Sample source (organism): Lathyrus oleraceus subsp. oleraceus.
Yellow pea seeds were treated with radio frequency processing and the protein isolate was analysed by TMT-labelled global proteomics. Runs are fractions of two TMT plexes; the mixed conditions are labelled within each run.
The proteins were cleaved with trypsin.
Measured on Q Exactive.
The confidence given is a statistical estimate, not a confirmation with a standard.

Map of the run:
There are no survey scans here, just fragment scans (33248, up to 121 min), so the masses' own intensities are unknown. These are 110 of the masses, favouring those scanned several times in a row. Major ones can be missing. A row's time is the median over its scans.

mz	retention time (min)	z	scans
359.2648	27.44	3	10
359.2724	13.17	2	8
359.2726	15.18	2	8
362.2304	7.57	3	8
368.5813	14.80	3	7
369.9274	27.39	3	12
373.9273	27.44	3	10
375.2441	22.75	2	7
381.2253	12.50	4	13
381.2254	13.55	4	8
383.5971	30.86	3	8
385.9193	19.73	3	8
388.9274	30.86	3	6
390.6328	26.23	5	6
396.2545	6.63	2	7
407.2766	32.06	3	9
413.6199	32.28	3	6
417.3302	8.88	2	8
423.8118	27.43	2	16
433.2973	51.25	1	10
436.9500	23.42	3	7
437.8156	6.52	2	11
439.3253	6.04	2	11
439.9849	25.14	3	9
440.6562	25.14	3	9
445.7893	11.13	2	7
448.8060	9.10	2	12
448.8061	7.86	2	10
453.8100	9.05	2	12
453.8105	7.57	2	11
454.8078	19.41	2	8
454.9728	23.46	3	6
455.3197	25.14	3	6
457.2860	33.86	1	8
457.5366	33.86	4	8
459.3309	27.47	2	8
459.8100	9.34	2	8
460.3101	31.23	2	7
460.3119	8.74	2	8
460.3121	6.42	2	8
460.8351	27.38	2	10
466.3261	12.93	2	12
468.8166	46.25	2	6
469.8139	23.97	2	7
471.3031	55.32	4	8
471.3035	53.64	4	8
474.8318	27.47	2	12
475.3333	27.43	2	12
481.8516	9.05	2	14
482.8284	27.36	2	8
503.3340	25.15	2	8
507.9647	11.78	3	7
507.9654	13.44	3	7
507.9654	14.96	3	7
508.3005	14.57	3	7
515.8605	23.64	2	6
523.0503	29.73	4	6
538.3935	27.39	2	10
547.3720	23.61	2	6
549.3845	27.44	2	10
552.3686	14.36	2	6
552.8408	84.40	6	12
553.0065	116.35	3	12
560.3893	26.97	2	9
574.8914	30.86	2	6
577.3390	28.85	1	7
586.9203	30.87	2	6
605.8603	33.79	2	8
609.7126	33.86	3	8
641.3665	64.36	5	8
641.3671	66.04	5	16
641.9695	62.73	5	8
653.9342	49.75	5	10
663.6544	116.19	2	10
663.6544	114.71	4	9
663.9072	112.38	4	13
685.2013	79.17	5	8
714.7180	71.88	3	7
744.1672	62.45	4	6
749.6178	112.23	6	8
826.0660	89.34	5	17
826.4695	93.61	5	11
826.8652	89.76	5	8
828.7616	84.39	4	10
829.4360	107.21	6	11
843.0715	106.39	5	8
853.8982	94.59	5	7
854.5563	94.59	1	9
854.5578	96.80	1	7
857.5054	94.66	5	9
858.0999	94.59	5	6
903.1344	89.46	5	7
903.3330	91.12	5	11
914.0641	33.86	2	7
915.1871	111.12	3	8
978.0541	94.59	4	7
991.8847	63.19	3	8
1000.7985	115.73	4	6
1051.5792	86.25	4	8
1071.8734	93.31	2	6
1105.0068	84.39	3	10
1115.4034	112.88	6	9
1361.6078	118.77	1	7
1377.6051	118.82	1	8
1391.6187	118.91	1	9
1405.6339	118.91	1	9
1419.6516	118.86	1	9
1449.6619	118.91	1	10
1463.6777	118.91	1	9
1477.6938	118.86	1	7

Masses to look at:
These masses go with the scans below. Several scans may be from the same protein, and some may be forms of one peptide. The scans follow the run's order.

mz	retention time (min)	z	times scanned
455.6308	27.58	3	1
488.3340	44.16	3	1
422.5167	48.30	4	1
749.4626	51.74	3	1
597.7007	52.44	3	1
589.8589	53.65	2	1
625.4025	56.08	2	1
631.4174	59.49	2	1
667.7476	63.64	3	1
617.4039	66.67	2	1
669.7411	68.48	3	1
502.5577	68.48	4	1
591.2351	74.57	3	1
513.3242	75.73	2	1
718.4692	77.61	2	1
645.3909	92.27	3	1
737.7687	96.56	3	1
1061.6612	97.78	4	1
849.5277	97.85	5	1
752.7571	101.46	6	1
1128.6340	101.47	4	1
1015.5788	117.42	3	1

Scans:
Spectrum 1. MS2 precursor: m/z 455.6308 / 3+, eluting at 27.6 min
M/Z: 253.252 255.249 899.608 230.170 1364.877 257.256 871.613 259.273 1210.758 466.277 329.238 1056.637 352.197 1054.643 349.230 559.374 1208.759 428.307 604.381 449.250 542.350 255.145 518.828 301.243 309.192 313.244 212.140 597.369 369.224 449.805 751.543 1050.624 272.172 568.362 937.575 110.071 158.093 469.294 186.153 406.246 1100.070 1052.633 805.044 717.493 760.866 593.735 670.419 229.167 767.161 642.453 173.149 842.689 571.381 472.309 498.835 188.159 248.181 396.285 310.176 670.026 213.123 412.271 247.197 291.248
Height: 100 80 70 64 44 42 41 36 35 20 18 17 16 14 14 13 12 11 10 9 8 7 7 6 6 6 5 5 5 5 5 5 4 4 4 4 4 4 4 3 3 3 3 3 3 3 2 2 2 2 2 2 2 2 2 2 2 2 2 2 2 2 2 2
Possible peptides:
1. (+229.16)-VVNK(+229.16)PPPR (99%)
Explained peaks:
158.093	y1-NH3
230.170	intact tag
255.145	y2-NH3
272.172	y2
301.243	a1
329.238	b1
352.197	y3-NH3
369.224	y3
412.271	y5(2+)
428.307	b2
449.250	y4-NH3
466.277	y4
469.294	y6(2+)
498.835	b5(2+)
518.828	y7(2+)
542.350	b3
571.381	internal VNK(+229.16)
871.613	a4
899.608	b4
937.575	y6
1364.877	precursor

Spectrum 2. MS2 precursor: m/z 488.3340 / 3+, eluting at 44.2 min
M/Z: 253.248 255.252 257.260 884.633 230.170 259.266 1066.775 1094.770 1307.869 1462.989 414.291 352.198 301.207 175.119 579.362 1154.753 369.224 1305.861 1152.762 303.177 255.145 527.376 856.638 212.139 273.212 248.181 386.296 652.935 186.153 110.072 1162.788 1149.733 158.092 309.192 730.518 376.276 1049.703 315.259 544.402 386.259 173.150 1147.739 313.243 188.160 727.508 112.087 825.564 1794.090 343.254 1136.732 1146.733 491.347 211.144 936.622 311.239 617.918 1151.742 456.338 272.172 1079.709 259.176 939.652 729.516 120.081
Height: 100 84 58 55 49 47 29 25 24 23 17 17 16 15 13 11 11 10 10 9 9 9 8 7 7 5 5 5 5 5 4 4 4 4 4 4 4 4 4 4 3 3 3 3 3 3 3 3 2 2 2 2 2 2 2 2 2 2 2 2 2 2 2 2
Possible peptides:
1. (+229.16)-AIIK(+229.16)PLPPR (99%)
Explained peaks:
112.087	imm(R-NH3)
158.092	y1-NH3
175.119	y1
230.170	intact tag
255.145	y2-NH3
272.172	y2
273.212	a1
301.207	b1
352.198	y3-NH3
369.224	y3
386.296	a2
414.291	b2
491.347	b5(2+)
527.376	b3
579.362	y5
856.638	a4
884.633	b4
936.622	y6
1049.703	y7
1066.775	a6
1094.770	b6
1162.788	y8
1462.989	precursor

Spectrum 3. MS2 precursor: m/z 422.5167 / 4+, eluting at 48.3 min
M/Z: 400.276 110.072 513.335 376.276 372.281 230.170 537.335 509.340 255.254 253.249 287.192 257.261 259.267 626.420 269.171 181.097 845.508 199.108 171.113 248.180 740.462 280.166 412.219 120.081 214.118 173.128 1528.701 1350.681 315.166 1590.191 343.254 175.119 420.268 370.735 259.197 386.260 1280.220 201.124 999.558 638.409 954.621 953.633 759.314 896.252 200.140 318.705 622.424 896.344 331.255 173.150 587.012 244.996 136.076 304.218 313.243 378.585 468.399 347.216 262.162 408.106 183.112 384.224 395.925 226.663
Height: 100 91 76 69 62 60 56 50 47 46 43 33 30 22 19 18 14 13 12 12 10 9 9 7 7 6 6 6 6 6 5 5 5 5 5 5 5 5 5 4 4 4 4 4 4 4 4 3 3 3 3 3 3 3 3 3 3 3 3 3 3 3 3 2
Possible peptides:
1. (+229.16)-GIHIPTVNLHK(+229.16) (99%)
Explained peaks:
110.072	imm(H)
171.113	internal PT-CO
173.128	internal TV-CO
181.097	internal PT-H2O
183.112	internal TV-H2O
199.108	internal PT
201.124	internal TV
214.118	internal VN
230.170	intact tag
259.197	a1
269.171	b3(2+)
287.192	b1
315.166	internal TVN
370.735	y4(2+)
372.281	a2
376.276	y1
400.276	b2
412.219	internal PTVN
420.268	y5(2+)
509.340	a3
513.335	y2
537.335	b3
626.420	y3
740.462	y4

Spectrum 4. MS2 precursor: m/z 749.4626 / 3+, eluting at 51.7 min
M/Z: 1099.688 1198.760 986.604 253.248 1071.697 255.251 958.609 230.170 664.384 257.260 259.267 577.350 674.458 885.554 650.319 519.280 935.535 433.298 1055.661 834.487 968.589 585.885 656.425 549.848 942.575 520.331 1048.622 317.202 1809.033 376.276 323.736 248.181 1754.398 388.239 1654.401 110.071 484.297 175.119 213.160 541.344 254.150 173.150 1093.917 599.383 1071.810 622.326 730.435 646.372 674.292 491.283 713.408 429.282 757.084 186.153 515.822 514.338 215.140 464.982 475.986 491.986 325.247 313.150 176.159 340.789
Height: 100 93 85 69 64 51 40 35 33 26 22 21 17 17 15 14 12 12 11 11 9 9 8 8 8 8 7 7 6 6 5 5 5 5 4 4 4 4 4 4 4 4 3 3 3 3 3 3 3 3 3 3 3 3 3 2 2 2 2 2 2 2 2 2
Possible peptides:
1. (+229.16)-SK(+229.16)PNTIVLTGLSGSGK(+229.16) (99%)
Explained peaks:
213.160	internal IV
215.140	internal TI
230.170	intact tag
313.150	internal PNT
317.202	b1
376.276	y1
433.298	y2
520.331	y3
541.344	b6-H2O(2+)
577.350	y4
646.372	y5-H2O
656.425	b8(2+)
664.384	y5
674.458	b2
834.487	y7
885.554	b4
935.535	y8
958.609	a5
968.589	b5-H2O
986.604	b5
1048.622	y9
1071.697	a6
1099.688	b6
1198.760	b7

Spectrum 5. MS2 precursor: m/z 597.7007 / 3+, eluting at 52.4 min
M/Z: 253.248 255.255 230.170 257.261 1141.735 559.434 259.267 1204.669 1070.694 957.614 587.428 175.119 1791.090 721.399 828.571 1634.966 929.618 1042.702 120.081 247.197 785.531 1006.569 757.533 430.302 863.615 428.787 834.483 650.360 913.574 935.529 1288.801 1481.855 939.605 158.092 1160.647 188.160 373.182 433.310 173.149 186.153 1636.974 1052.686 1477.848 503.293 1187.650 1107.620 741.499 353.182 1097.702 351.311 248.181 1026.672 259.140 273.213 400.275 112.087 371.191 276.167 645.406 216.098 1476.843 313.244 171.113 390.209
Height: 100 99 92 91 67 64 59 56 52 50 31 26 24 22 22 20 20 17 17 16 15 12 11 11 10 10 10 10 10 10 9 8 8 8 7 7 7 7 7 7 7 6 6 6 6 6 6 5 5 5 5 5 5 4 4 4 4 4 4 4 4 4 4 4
Possible peptides:
1. (+229.16)-K(+229.16)PTATLAFLNTR (99%)
Explained peaks:
112.087	imm(R-NH3)
120.081	imm(F)
158.092	y1-NH3
175.119	y1
216.098	internal NT
230.170	intact tag
259.140	y2-NH3
276.167	y2
371.191	internal PTAT
373.182	y3-NH3
390.209	y3
428.787	b4(2+)
503.293	y4
559.434	a1
587.428	b1
650.360	y5
721.399	y6
757.533	a3
785.531	b3
834.483	y7
929.618	a5
935.529	y8
939.605	b5-H2O
957.614	b5
1006.569	y9
1042.702	a6
1052.686	b6-H2O
1070.694	b6
1107.620	y10
1141.735	b7
1187.650	y11-NH3
1204.669	y11
1288.801	b8
1791.090	precursor

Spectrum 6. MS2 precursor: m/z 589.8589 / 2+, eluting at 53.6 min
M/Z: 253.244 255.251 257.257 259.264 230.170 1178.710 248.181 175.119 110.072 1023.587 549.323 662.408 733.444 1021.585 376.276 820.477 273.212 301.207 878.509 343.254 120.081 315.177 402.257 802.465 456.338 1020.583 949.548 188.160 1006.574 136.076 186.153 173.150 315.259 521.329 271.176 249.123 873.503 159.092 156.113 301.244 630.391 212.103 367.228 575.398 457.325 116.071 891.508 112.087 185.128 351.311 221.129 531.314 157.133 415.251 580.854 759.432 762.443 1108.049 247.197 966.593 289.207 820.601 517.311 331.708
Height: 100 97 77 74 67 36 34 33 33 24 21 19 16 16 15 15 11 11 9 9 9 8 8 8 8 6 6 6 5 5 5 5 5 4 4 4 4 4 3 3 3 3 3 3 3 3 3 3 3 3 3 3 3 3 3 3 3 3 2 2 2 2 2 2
Possible peptides:
1. (+229.16)-ATFLASAIR (99%)
Explained peaks:
112.087	imm(R-NH3)
120.081	imm(F)
175.119	y1
230.170	intact tag
271.176	y2-NH3
273.212	a1
301.207	b1
402.257	b2
517.311	y5
521.329	a3
531.314	b3-H2O
549.323	b3
580.854	precursor-H2O(2+)
630.391	y6
662.408	b4
733.444	b5
802.465	b6-H2O
820.477	b6
873.503	b7-H2O
878.509	y8
891.508	b7
1178.710	precursor

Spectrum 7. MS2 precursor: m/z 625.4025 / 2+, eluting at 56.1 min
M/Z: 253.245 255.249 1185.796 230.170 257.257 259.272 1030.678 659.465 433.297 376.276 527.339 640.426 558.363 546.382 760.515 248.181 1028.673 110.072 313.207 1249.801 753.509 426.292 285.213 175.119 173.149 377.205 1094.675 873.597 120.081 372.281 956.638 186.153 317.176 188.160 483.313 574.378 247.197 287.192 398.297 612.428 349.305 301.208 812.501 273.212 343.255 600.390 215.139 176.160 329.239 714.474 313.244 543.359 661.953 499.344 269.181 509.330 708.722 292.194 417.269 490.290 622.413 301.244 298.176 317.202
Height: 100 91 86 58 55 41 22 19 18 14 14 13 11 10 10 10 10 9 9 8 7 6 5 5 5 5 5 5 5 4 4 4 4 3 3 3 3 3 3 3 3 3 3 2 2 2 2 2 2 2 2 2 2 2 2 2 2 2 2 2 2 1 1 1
Possible peptides:
1. (+229.16)-M(+15.99)LTLLGK(+229.16) (90%)
Explained peaks:
230.170	intact tag
376.276	y1
377.205	b1
426.292	b2-CH4SO
433.297	y2
490.290	b2
527.339	b3-CH4SO
546.382	y3
640.426	b4-CH4SO
659.465	y4
753.509	b5-CH4SO
760.515	y5
873.597	y6
1249.801	precursor

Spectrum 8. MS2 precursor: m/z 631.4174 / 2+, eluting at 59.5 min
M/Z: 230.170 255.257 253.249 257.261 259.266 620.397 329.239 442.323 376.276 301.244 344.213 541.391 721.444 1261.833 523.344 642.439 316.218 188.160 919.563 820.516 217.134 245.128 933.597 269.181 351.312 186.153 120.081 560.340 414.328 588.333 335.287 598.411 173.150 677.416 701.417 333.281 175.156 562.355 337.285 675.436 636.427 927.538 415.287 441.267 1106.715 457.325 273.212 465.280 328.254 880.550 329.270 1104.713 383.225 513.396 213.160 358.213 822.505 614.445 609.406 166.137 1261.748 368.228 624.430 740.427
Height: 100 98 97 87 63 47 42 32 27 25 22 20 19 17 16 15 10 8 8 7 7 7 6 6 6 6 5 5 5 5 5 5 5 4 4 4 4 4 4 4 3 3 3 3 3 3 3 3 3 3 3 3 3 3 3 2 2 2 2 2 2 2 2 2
Possible peptides:
1. (+229.16)-VIVTPFK(+229.16) (99%)
Explained peaks:
120.081	imm(F)
230.170	intact tag
301.244	a1
329.239	b1
376.276	y1
414.328	a2
442.323	b2
513.396	a3
523.344	y2
541.391	b3
614.445	a4
620.397	y3
624.430	b4-H2O
642.439	b4
721.444	y4
820.516	y5
933.597	y6
1261.833	precursor

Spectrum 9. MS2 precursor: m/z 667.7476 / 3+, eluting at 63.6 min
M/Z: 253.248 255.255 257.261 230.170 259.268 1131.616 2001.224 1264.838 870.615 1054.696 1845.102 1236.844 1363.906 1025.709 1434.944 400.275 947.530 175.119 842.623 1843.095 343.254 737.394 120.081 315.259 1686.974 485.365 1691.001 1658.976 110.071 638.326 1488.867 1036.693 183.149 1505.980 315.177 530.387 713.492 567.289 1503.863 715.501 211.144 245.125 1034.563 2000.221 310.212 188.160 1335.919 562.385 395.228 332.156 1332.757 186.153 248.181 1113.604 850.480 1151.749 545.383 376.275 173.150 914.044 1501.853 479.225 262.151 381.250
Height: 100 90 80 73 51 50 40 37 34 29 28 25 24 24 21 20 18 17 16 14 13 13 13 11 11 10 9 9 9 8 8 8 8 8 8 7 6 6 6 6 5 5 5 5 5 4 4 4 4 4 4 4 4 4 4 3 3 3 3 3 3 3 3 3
Possible peptides:
1. (+229.16)-LGIK(+229.16)PSPIVAAFSSR (99%)
Explained peaks:
120.081	imm(F)
175.119	y1
230.170	intact tag
245.125	y2-NH3
262.151	y2
310.212	internal PIV
315.259	a1
332.156	y3-NH3
343.254	b1
381.250	internal PIVA
395.228	internal PSPI
400.275	b2
479.225	y4-NH3
485.365	a3
567.289	y5
638.326	y6
737.394	y7
842.623	a4
850.480	y8
870.615	b4
947.530	y9
1034.563	y10
1036.693	b6-H2O
1054.696	b6
1113.604	y11-H2O
1131.616	y11
1151.749	b7
1236.844	a8
1264.838	b8
1335.919	a9
1363.906	b9
1434.944	b10
1488.867	y12
1505.980	b11
1658.976	y14
2001.224	precursor

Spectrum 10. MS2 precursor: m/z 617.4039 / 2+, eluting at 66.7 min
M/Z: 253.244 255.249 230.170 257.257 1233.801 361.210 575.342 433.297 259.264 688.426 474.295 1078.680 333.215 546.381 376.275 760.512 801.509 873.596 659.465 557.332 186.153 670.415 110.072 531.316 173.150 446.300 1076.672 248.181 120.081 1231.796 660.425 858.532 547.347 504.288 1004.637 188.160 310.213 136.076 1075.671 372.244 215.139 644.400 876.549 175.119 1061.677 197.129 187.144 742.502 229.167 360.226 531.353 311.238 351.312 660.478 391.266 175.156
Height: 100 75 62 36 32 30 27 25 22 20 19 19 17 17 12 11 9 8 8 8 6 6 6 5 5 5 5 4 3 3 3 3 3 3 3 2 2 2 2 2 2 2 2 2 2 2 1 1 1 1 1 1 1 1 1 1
Relative to scan 7, this peptide measures about 16.00 Da lighter. Recurring here: scan 7's y1, y2, y3, y4, y5 and y6. Shifted by that mass: that scan's b1 to 361.210, b2 to 474.295.
Possible peptides:
1. (+229.16)-MLTLLGK(+229.16) (99%)
Explained peaks:
230.170	intact tag
333.215	a1
361.210	b1
372.244	y5-NH3(2+)
376.275	y1
433.297	y2
446.300	a2
474.295	b2
546.381	y3
547.347	a3
557.332	b3-H2O
575.342	b3
659.465	y4
670.415	b4-H2O
688.426	b4
742.502	y5-H2O
760.512	y5
801.509	b5
858.532	b6
873.596	y6
1233.801	precursor

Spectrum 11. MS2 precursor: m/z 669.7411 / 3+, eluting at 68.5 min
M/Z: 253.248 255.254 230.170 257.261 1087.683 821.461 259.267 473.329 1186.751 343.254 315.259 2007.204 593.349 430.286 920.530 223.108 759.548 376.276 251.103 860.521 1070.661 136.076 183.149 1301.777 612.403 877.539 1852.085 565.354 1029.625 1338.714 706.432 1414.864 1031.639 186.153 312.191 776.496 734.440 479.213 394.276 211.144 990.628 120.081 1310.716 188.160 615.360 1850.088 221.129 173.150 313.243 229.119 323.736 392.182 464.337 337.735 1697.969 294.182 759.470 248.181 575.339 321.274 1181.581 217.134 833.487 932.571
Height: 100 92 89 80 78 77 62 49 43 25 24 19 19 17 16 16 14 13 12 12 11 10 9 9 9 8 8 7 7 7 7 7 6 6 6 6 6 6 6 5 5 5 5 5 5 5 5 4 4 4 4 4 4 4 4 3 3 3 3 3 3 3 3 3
Possible peptides:
1. (+229.16)-ISYIDVPITFRPK(+229.16) (99%)
Explained peaks:
120.081	imm(F)
136.076	imm(Y)
183.149	internal PI-CO
211.144	internal PI
223.108	internal SY-CO
229.119	internal ID
230.170	intact tag
251.103	internal SY
294.182	internal PIT-H2O
312.191	internal PIT
315.259	a1
343.254	b1
376.276	y1
392.182	internal YID
430.286	b2
473.329	y2
479.213	internal SYID
565.354	a3
575.339	b3-H2O
593.349	b3
612.403	y3-NH3
615.360	internal PITFR
706.432	b4
759.470	y4-NH3
776.496	y4
821.461	b5
860.521	y5-NH3
877.539	y5
920.530	b6
990.628	y6
1070.661	y7-NH3
1087.683	y7
1186.751	y8
1301.777	y9
1414.864	y10
2007.204	precursor

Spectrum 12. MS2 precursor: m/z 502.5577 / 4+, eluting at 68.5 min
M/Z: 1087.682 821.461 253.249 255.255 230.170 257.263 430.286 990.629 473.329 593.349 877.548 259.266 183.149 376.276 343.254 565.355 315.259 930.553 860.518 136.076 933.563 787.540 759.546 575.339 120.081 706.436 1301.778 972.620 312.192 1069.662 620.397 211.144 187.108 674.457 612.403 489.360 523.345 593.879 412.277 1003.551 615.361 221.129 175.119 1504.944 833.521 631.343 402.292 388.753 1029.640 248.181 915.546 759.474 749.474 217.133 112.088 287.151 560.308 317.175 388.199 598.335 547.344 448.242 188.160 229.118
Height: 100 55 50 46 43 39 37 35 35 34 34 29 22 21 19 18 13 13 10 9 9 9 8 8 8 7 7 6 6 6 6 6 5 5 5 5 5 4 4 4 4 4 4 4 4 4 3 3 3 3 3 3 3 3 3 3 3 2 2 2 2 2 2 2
Same neutral mass as scan 11, at another charge and at about the same time. Recurring here: scan 11's b4, b5, y1, y2, y5, y6, y7 and y9.
Possible peptides:
1. (+229.16)-ISYIDVPITFRPK(+229.16) (99%)
Explained peaks:
112.088	imm(R-NH3)
120.081	imm(F)
136.076	imm(Y)
183.149	internal PI-CO
211.144	internal PI
229.118	internal ID
230.170	intact tag
312.192	internal PIT
315.259	a1
343.254	b1
376.276	y1
388.753	y4(2+)
402.292	a2
412.277	b2-H2O
430.286	b2
473.329	y2
565.355	a3
575.339	b3-H2O
593.349	b3
593.879	y8(2+)
612.403	y3-NH3
615.361	internal PITFR
706.436	b4
759.474	y4-NH3
821.461	b5
860.518	y5-NH3
877.548	y5
972.620	y6-H2O
990.629	y6
1087.682	y7
1301.778	y9

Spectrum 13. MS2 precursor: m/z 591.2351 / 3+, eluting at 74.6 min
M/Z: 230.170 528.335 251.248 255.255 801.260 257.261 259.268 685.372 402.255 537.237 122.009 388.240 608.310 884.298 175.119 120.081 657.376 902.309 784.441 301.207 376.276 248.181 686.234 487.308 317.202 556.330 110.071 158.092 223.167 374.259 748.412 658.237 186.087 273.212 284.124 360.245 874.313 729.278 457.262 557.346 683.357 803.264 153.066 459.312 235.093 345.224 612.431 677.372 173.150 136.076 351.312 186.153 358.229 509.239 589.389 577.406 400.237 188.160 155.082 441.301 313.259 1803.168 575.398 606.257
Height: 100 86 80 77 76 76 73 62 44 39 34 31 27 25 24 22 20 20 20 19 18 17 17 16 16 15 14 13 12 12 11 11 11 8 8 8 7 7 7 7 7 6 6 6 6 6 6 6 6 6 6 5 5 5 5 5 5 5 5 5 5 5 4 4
Possible peptides:
1. [+229.1629]-SAC[+45.9877]C[+45.9877]DTC[+45.9877]LC[+45.9877]T[-18.0106]K[+229.1629] (40%)
Explained peaks:
230.170	intact tag
317.202	b1
360.245	a2
376.276	y1
388.240	b2
441.301	y2-H2O
459.312	y2
509.239	a3
537.237	b3
608.310	y3
658.237	a4
686.234	b4
801.260	b5
874.313	a6
884.298	b6-H2O
902.309	b6

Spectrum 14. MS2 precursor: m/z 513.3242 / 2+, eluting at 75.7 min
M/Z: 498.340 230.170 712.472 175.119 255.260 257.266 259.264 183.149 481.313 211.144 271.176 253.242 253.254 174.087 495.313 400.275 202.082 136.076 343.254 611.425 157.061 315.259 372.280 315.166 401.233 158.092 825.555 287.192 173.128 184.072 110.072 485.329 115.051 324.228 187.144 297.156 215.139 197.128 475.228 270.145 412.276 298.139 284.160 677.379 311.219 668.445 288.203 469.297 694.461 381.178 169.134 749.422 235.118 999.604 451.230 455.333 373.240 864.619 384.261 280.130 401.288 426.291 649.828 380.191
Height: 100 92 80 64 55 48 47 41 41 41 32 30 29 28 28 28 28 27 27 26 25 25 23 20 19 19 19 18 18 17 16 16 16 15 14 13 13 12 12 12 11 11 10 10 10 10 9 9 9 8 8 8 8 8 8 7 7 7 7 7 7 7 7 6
Possible peptides: unassigned

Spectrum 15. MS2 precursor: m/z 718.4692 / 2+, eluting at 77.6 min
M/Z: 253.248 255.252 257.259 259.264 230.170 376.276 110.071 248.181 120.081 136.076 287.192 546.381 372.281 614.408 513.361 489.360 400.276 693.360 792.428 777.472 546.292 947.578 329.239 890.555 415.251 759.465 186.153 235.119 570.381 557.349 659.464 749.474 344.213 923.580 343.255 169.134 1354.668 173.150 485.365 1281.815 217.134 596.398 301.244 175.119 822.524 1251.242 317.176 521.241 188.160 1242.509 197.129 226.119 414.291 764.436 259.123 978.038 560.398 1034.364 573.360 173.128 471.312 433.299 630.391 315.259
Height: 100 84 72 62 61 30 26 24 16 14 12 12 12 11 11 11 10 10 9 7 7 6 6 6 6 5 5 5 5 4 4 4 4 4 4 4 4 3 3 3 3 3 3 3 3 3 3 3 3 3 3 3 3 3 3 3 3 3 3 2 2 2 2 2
Possible peptides:
1. (+229.16)-GLLTYLGLK(+229.16) (99%)
Explained peaks:
136.076	imm(Y)
230.170	intact tag
287.192	b1
372.281	a2
376.276	y1
400.276	b2
485.365	a3
489.360	y2
513.361	b3
546.381	y3
596.398	b4-H2O
614.408	b4
659.464	y4
749.474	a5
759.465	b5-H2O
777.472	b5
822.524	y5
890.555	b6
923.580	y6
947.578	b7

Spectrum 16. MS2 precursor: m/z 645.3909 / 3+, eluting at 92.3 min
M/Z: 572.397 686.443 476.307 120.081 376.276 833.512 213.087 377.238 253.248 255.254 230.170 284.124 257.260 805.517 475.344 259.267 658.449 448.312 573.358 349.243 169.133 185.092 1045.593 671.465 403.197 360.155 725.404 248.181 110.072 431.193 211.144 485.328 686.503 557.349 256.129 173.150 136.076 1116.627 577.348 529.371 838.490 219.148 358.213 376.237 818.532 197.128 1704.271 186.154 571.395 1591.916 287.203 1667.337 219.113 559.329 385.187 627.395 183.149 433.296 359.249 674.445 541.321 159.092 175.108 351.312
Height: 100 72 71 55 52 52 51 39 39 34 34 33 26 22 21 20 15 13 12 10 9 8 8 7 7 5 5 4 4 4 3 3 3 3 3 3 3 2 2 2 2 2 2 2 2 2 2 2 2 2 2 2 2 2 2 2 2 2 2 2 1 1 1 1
Possible peptides:
1. (+229.16)-FVPLFPDAFVPVK(+229.16) (99%)
Explained peaks:
120.081	imm(F)
169.133	internal VP-CO
183.149	internal PL-CO
185.092	internal PD-CO
197.128	internal VP
211.144	internal PL
213.087	internal PD
219.113	internal AF
230.170	intact tag
284.124	internal PDA
349.243	a1
358.213	internal PLF
359.249	y1-NH3
360.155	internal FPD
376.276	y1
377.238	b1
431.193	internal FPDA
448.312	a2
475.344	y2
476.307	b2
572.397	y3
573.358	b3
658.449	a4
671.465	y4
686.443	b4
805.517	a5
818.532	y5
833.512	b5
1045.593	b7
1116.627	b8

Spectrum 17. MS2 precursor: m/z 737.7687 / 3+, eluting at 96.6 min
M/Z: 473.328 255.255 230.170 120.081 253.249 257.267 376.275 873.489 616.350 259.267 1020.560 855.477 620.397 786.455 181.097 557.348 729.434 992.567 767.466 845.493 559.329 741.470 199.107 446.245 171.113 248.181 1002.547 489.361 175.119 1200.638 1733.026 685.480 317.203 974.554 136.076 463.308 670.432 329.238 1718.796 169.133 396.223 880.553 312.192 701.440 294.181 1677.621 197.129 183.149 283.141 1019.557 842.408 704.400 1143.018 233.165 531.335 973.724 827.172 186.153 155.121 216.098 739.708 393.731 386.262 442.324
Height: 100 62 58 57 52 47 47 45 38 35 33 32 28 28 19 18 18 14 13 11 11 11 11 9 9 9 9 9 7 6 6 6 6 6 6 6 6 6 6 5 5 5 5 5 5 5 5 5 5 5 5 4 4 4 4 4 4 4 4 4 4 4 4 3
Possible peptides:
1. (+229.16)-SELGLGSFPTILFFPK(+229.16) (99%)
Explained peaks:
120.081	imm(F)
171.113	internal LG
181.097	internal PT-H2O
199.107	internal PT
230.170	intact tag
294.181	internal PTI-H2O
312.192	internal PTI
317.203	b1
376.275	y1
446.245	b2
473.328	y2
531.335	a3
559.329	b3
616.350	b4
620.397	y3
701.440	a5
729.434	b5
767.466	y4
786.455	b6
845.493	a7
855.477	b7-H2O
873.489	b7
880.553	y5
992.567	a8
1002.547	b8-H2O
1020.560	b8
1200.638	b10-H2O

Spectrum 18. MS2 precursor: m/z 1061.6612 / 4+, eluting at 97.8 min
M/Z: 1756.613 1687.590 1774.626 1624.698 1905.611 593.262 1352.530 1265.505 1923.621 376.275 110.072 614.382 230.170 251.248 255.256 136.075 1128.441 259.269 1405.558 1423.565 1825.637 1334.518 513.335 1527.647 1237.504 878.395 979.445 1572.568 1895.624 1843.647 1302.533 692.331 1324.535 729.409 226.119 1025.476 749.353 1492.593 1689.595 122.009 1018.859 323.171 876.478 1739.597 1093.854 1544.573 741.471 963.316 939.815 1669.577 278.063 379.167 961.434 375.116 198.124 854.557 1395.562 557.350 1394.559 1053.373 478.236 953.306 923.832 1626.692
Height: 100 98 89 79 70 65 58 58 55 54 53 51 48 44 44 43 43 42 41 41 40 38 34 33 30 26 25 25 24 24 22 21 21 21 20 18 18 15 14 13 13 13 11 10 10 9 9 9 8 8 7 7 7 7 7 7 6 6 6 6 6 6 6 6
Possible peptides:
1. [+229.1629]-C[+45.9877]VDVGETC[+45.9877]HSAC[+45.9877]DSC[+45.9877]IC[+45.9877]ALSYPPQC[+45.9877]QC[+45.9877]FDTHK[+229.1629] (90%)
Explained peaks:
110.072	imm(H)
136.075	imm(Y)
198.124	internal PQ-CO
226.119	internal PQ
230.170	intact tag
278.063	internal QC[+45.9877]
323.171	internal PPQ
375.116	internal PQC[+45.9877]
376.275	y1
379.167	b1
478.236	b2
513.335	y2
593.262	b3
614.382	y3
692.331	b4
729.409	y4
749.353	b5
876.478	y5
878.395	b6
953.306	b15-H2O(2+)
961.434	b7-H2O
979.445	b7
1018.859	b16(2+)
1025.476	y6
1128.441	b8
1237.504	a9
1265.505	b9
1302.533	y8
1324.535	a10
1334.518	b10-H2O
1352.530	b10
1405.558	b11-H2O
1423.565	b11
1527.647	y10
1544.573	a12
1572.568	b12
1624.698	y11
1669.577	b13-H2O
1687.590	b13
1756.613	b14-H2O
1774.626	b14
1895.624	a15
1905.611	b15-H2O
1923.621	b15

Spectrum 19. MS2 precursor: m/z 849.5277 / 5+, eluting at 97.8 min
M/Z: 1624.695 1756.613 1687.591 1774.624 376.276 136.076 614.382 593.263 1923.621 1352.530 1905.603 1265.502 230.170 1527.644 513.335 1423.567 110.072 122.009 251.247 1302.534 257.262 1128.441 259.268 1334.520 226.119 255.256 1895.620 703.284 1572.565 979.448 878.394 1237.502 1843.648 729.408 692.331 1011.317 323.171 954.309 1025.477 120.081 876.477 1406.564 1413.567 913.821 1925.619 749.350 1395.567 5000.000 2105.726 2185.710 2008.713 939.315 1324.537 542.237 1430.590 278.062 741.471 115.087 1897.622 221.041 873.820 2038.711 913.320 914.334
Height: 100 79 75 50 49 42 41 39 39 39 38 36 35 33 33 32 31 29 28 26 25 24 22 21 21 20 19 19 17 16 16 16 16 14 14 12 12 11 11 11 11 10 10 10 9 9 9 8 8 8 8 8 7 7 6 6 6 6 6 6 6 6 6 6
The same neutral mass as scan 18, in a different charge state and at about the same time. The peaks in common include that scan's y2, y3, y4, y5, y6, y8, y10 and y11.
Possible peptides:
1. [+229.1629]-C[+45.9877]VDVGETC[+45.9877]HSAC[+45.9877]DSC[+45.9877]IC[+45.9877]ALSYPPQC[+45.9877]QC[+45.9877]FDTHK[+229.1629] (90%)
Explained peaks:
110.072	imm(H)
120.081	imm(F)
136.076	imm(Y)
221.041	internal AC[+45.9877]
226.119	internal PQ
230.170	intact tag
278.062	internal QC[+45.9877]
323.171	internal PPQ
376.276	y1
513.335	y2
542.237	y11(3+)
593.263	b3
614.382	y3
692.331	b4
703.284	b11-H2O(2+)
729.408	y4
749.350	b5
876.477	y5
878.394	b6
979.448	b7
1025.477	y6
1128.441	b8
1237.502	a9
1265.502	b9
1302.534	y8
1324.537	a10
1334.520	b10-H2O
1352.530	b10
1395.567	a11
1413.567	y9-NH3
1423.567	b11
1430.590	y9
1527.644	y10
1572.565	b12
1624.695	y11
1687.591	b13
1756.613	b14-H2O
1774.624	b14
1895.620	a15
1905.603	b15-H2O
1923.621	b15
2185.710	b17

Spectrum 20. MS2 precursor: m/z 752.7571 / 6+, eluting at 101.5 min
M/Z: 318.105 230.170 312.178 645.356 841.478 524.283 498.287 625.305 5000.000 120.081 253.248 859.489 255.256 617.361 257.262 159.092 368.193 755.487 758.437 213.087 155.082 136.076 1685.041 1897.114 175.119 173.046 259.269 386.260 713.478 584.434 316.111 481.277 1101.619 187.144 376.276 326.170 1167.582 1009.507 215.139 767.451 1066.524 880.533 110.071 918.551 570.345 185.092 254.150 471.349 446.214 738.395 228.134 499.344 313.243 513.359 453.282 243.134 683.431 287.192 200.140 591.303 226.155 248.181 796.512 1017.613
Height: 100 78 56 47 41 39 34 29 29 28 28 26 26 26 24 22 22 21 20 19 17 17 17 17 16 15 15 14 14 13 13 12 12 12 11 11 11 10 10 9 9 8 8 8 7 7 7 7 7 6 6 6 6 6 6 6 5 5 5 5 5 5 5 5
Possible peptides:
1. (+229.16)-GPNFLTLEILK(+229.16)PDIVAPGVNILAAWSGVTGPSSLPTDHR (90%)
Explained peaks:
110.071	imm(H)
120.081	imm(F)
159.092	imm(W)
175.119	y1
230.170	intact tag
254.150	internal PGV
287.192	b1
312.178	y2
326.170	internal PDI
368.193	internal PGVN
481.277	internal PGVNI
498.287	b3
570.345	internal K(+229.16)PD
584.434	internal ILK(+229.16)
617.361	a4
625.305	y5
645.356	b4
683.431	internal LK(+229.16)PD
713.478	internal EILK(+229.16)
738.395	y6
758.437	b5
841.478	b6-H2O
859.489	b6
1009.507	y9
1066.524	y10
1101.619	b8
1167.582	y11
1685.041	b11
1897.114	b13

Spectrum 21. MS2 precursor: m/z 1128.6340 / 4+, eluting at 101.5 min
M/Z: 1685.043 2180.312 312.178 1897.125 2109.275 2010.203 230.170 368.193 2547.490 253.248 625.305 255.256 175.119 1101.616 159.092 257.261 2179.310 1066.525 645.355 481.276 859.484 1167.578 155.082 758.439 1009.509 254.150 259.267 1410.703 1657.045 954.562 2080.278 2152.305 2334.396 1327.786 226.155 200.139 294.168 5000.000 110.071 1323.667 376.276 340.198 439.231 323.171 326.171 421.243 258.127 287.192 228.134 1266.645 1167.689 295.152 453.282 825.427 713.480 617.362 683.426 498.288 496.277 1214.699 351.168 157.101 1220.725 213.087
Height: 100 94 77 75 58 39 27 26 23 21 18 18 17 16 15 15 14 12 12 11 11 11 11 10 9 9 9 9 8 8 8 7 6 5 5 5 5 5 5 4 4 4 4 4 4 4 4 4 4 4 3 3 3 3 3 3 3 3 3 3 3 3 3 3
The same neutral mass as scan 20, in a different charge state and at about the same time. Shared peaks include that scan's b11, b13, y1, y2, y5, y9, y10 and y11.
Possible peptides:
1. (+229.16)-GPNFLTLEILK(+229.16)PDIVAPGVNILAAWSGVTGPSSLPTDHR (99%)
Explained peaks:
110.071	imm(H)
155.082	internal PG
159.092	imm(W)
175.119	y1
200.139	internal NI-CO
213.087	internal PD
228.134	internal NI
230.170	intact tag
254.150	internal PGV
287.192	b1
294.168	y2-H2O
295.152	y2-NH3
312.178	y2
326.171	internal PDI
368.193	internal PGVN
481.276	internal PGVNI
496.277	internal PDIVA
498.288	b3
617.362	a4
625.305	y5
645.355	b4
683.426	internal LK(+229.16)PD
713.480	internal EILK(+229.16)
758.439	b5
825.427	y7
859.484	b6
954.562	b7-H2O
1009.509	y9
1066.525	y10
1101.616	b8
1167.578	y11
1167.689	b18(2+)
1214.699	b9
1266.645	y12
1323.667	y13
1327.786	b10
1410.703	y14
1657.045	a11
1685.043	b11
1897.125	b13
2010.203	b14
2109.275	b15
2152.305	a16
2180.312	b16
2334.396	b18
2547.490	b20

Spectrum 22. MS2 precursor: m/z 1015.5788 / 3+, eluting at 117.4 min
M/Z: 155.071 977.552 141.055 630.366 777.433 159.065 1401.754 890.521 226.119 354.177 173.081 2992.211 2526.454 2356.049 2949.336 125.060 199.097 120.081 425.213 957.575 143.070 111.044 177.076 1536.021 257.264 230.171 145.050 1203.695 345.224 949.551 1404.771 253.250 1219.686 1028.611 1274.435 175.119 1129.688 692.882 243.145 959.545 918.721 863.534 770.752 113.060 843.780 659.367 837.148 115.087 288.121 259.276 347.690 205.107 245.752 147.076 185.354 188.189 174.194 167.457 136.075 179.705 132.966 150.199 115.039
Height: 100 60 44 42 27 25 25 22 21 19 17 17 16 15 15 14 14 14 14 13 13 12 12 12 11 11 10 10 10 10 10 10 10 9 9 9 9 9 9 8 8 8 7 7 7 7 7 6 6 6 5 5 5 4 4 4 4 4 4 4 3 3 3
Possible peptides:
1. (+229.16)-SVVDFLSPQQAIEFLIASAELLVGIR (90%)
Explained peaks:
120.081	imm(F)
175.119	y1
230.171	intact tag
288.121	internal SAE
345.224	y3
354.177	internal PQQ
425.213	internal PQQA
630.366	b4
777.433	b5
890.521	b6
949.551	a7
957.575	y9
959.545	b7-H2O
977.552	b7
1028.611	y10
1401.754	b11

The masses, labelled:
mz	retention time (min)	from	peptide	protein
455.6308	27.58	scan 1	(+229.16)-VVNK(+229.16)PPPR	Cytoplasmic 60S subunit biogenesis factor REI1 1 (A0A9D5A5X3)
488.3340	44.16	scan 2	(+229.16)-AIIK(+229.16)PLPPR	Cytoplasmic 60S subunit biogenesis factor REI1 1 (A0A9D5A5X3)
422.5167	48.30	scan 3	(+229.16)-GIHIPTVNLHK(+229.16)	Water stress and hypersensitive response domain-containing protein (A0A9D4Y7M1)
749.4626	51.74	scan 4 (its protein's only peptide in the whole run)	(+229.16)-SK(+229.16)PNTIVLTGLSGSGK(+229.16)	Signal recognition particle receptor subunit beta (A0A9D4YC67) (rests on one peptide)
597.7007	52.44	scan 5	(+229.16)-K(+229.16)PTATLAFLNTR	Subtilisin-like protease SBT1.3 (A0A9D5AAG4)
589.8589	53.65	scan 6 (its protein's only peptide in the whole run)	(+229.16)-ATFLASAIR	Thylakoid lumenal 29 kDa protein (A0A9D4YA34) (rests on one peptide)
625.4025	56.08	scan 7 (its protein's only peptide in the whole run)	(+229.16)-M(+15.99)LTLLGK(+229.16)	Reticulon-like protein (A0A9D5B868) (rests on one peptide)
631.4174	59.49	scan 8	(+229.16)-VIVTPFK(+229.16)	Subtilisin-like protease SBT1.3 (A0A9D5AAG4)
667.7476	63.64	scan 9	(+229.16)-LGIK(+229.16)PSPIVAAFSSR	Subtilisin-like protease SBT1.3 (A0A9D5AAG4)
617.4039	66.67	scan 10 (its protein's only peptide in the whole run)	(+229.16)-MLTLLGK(+229.16)	Reticulon-like protein (A0A9D5B868) (rests on one peptide)
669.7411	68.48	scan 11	(+229.16)-ISYIDVPITFRPK(+229.16)	Water stress and hypersensitive response domain-containing protein (A0A9D4Y7M1)
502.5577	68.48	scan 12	(+229.16)-ISYIDVPITFRPK(+229.16)	Water stress and hypersensitive response domain-containing protein (A0A9D4Y7M1)
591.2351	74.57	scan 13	[+229.1629]-SAC[+45.9877]C[+45.9877]DTC[+45.9877]LC[+45.9877]T[-18.0106]K[+229.1629] (only a guess)	TI572 (or a close relative), if the peptide is right
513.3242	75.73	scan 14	unassigned	-
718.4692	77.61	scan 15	(+229.16)-GLLTYLGLK(+229.16)	Cytoplasmic 60S subunit biogenesis factor REI1 1 (A0A9D5A5X3)
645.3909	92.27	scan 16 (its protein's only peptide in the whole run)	(+229.16)-FVPLFPDAFVPVK(+229.16)	RING-type E3 ubiquitin transferase (A0A9D5BPL1) (rests on one peptide)
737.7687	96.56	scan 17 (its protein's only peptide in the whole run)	(+229.16)-SELGLGSFPTILFFPK(+229.16)	adenylyl-sulfate reductase (glutathione) (A0A9D5GZV0) (rests on one peptide)
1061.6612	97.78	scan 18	[+229.1629]-C[+45.9877]VDVGETC[+45.9877]HSAC[+45.9877]DSC[+45.9877]IC[+45.9877]ALSYPPQC[+45.9877]QC[+45.9877]FDTHK[+229.1629]	TI572
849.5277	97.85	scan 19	[+229.1629]-C[+45.9877]VDVGETC[+45.9877]HSAC[+45.9877]DSC[+45.9877]IC[+45.9877]ALSYPPQC[+45.9877]QC[+45.9877]FDTHK[+229.1629]	TI572
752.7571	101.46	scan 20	(+229.16)-GPNFLTLEILK(+229.16)PDIVAPGVNILAAWSGVTGPSSLPTDHR	Subtilisin-like protease SBT1.3 (A0A9D5AAG4)
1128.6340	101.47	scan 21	(+229.16)-GPNFLTLEILK(+229.16)PDIVAPGVNILAAWSGVTGPSSLPTDHR	Subtilisin-like protease SBT1.3 (A0A9D5AAG4)
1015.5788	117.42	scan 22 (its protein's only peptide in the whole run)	(+229.16)-SVVDFLSPQQAIEFLIASAELLVGIR	DOG1 domain-containing protein (A0A9D4X3T4) (rests on one peptide)

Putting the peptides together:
- Scans 1, 2 and 15: 3 peptides of Cytoplasmic 60S subunit biogenesis factor REI1 1 (KIW84_060892, A0A9D5A5X3). These scans cover residues 162-178 and 270-278 of its 459 residues.
- Scans 3, 11 and 12: 2 peptides of Water stress and hypersensitive response domain-containing protein (KIW84_020624, A0A9D4Y7M1). These scans cover residues 63-73 and 248-260 of its 321 residues.
- Scans 5, 8, 9, 20 and 21: 4 peptides of Subtilisin-like protease SBT1.3 (KIW84_065493, A0A9D5AAG4). These scans cover residues 489-554 and 717-723 of its 784 residues.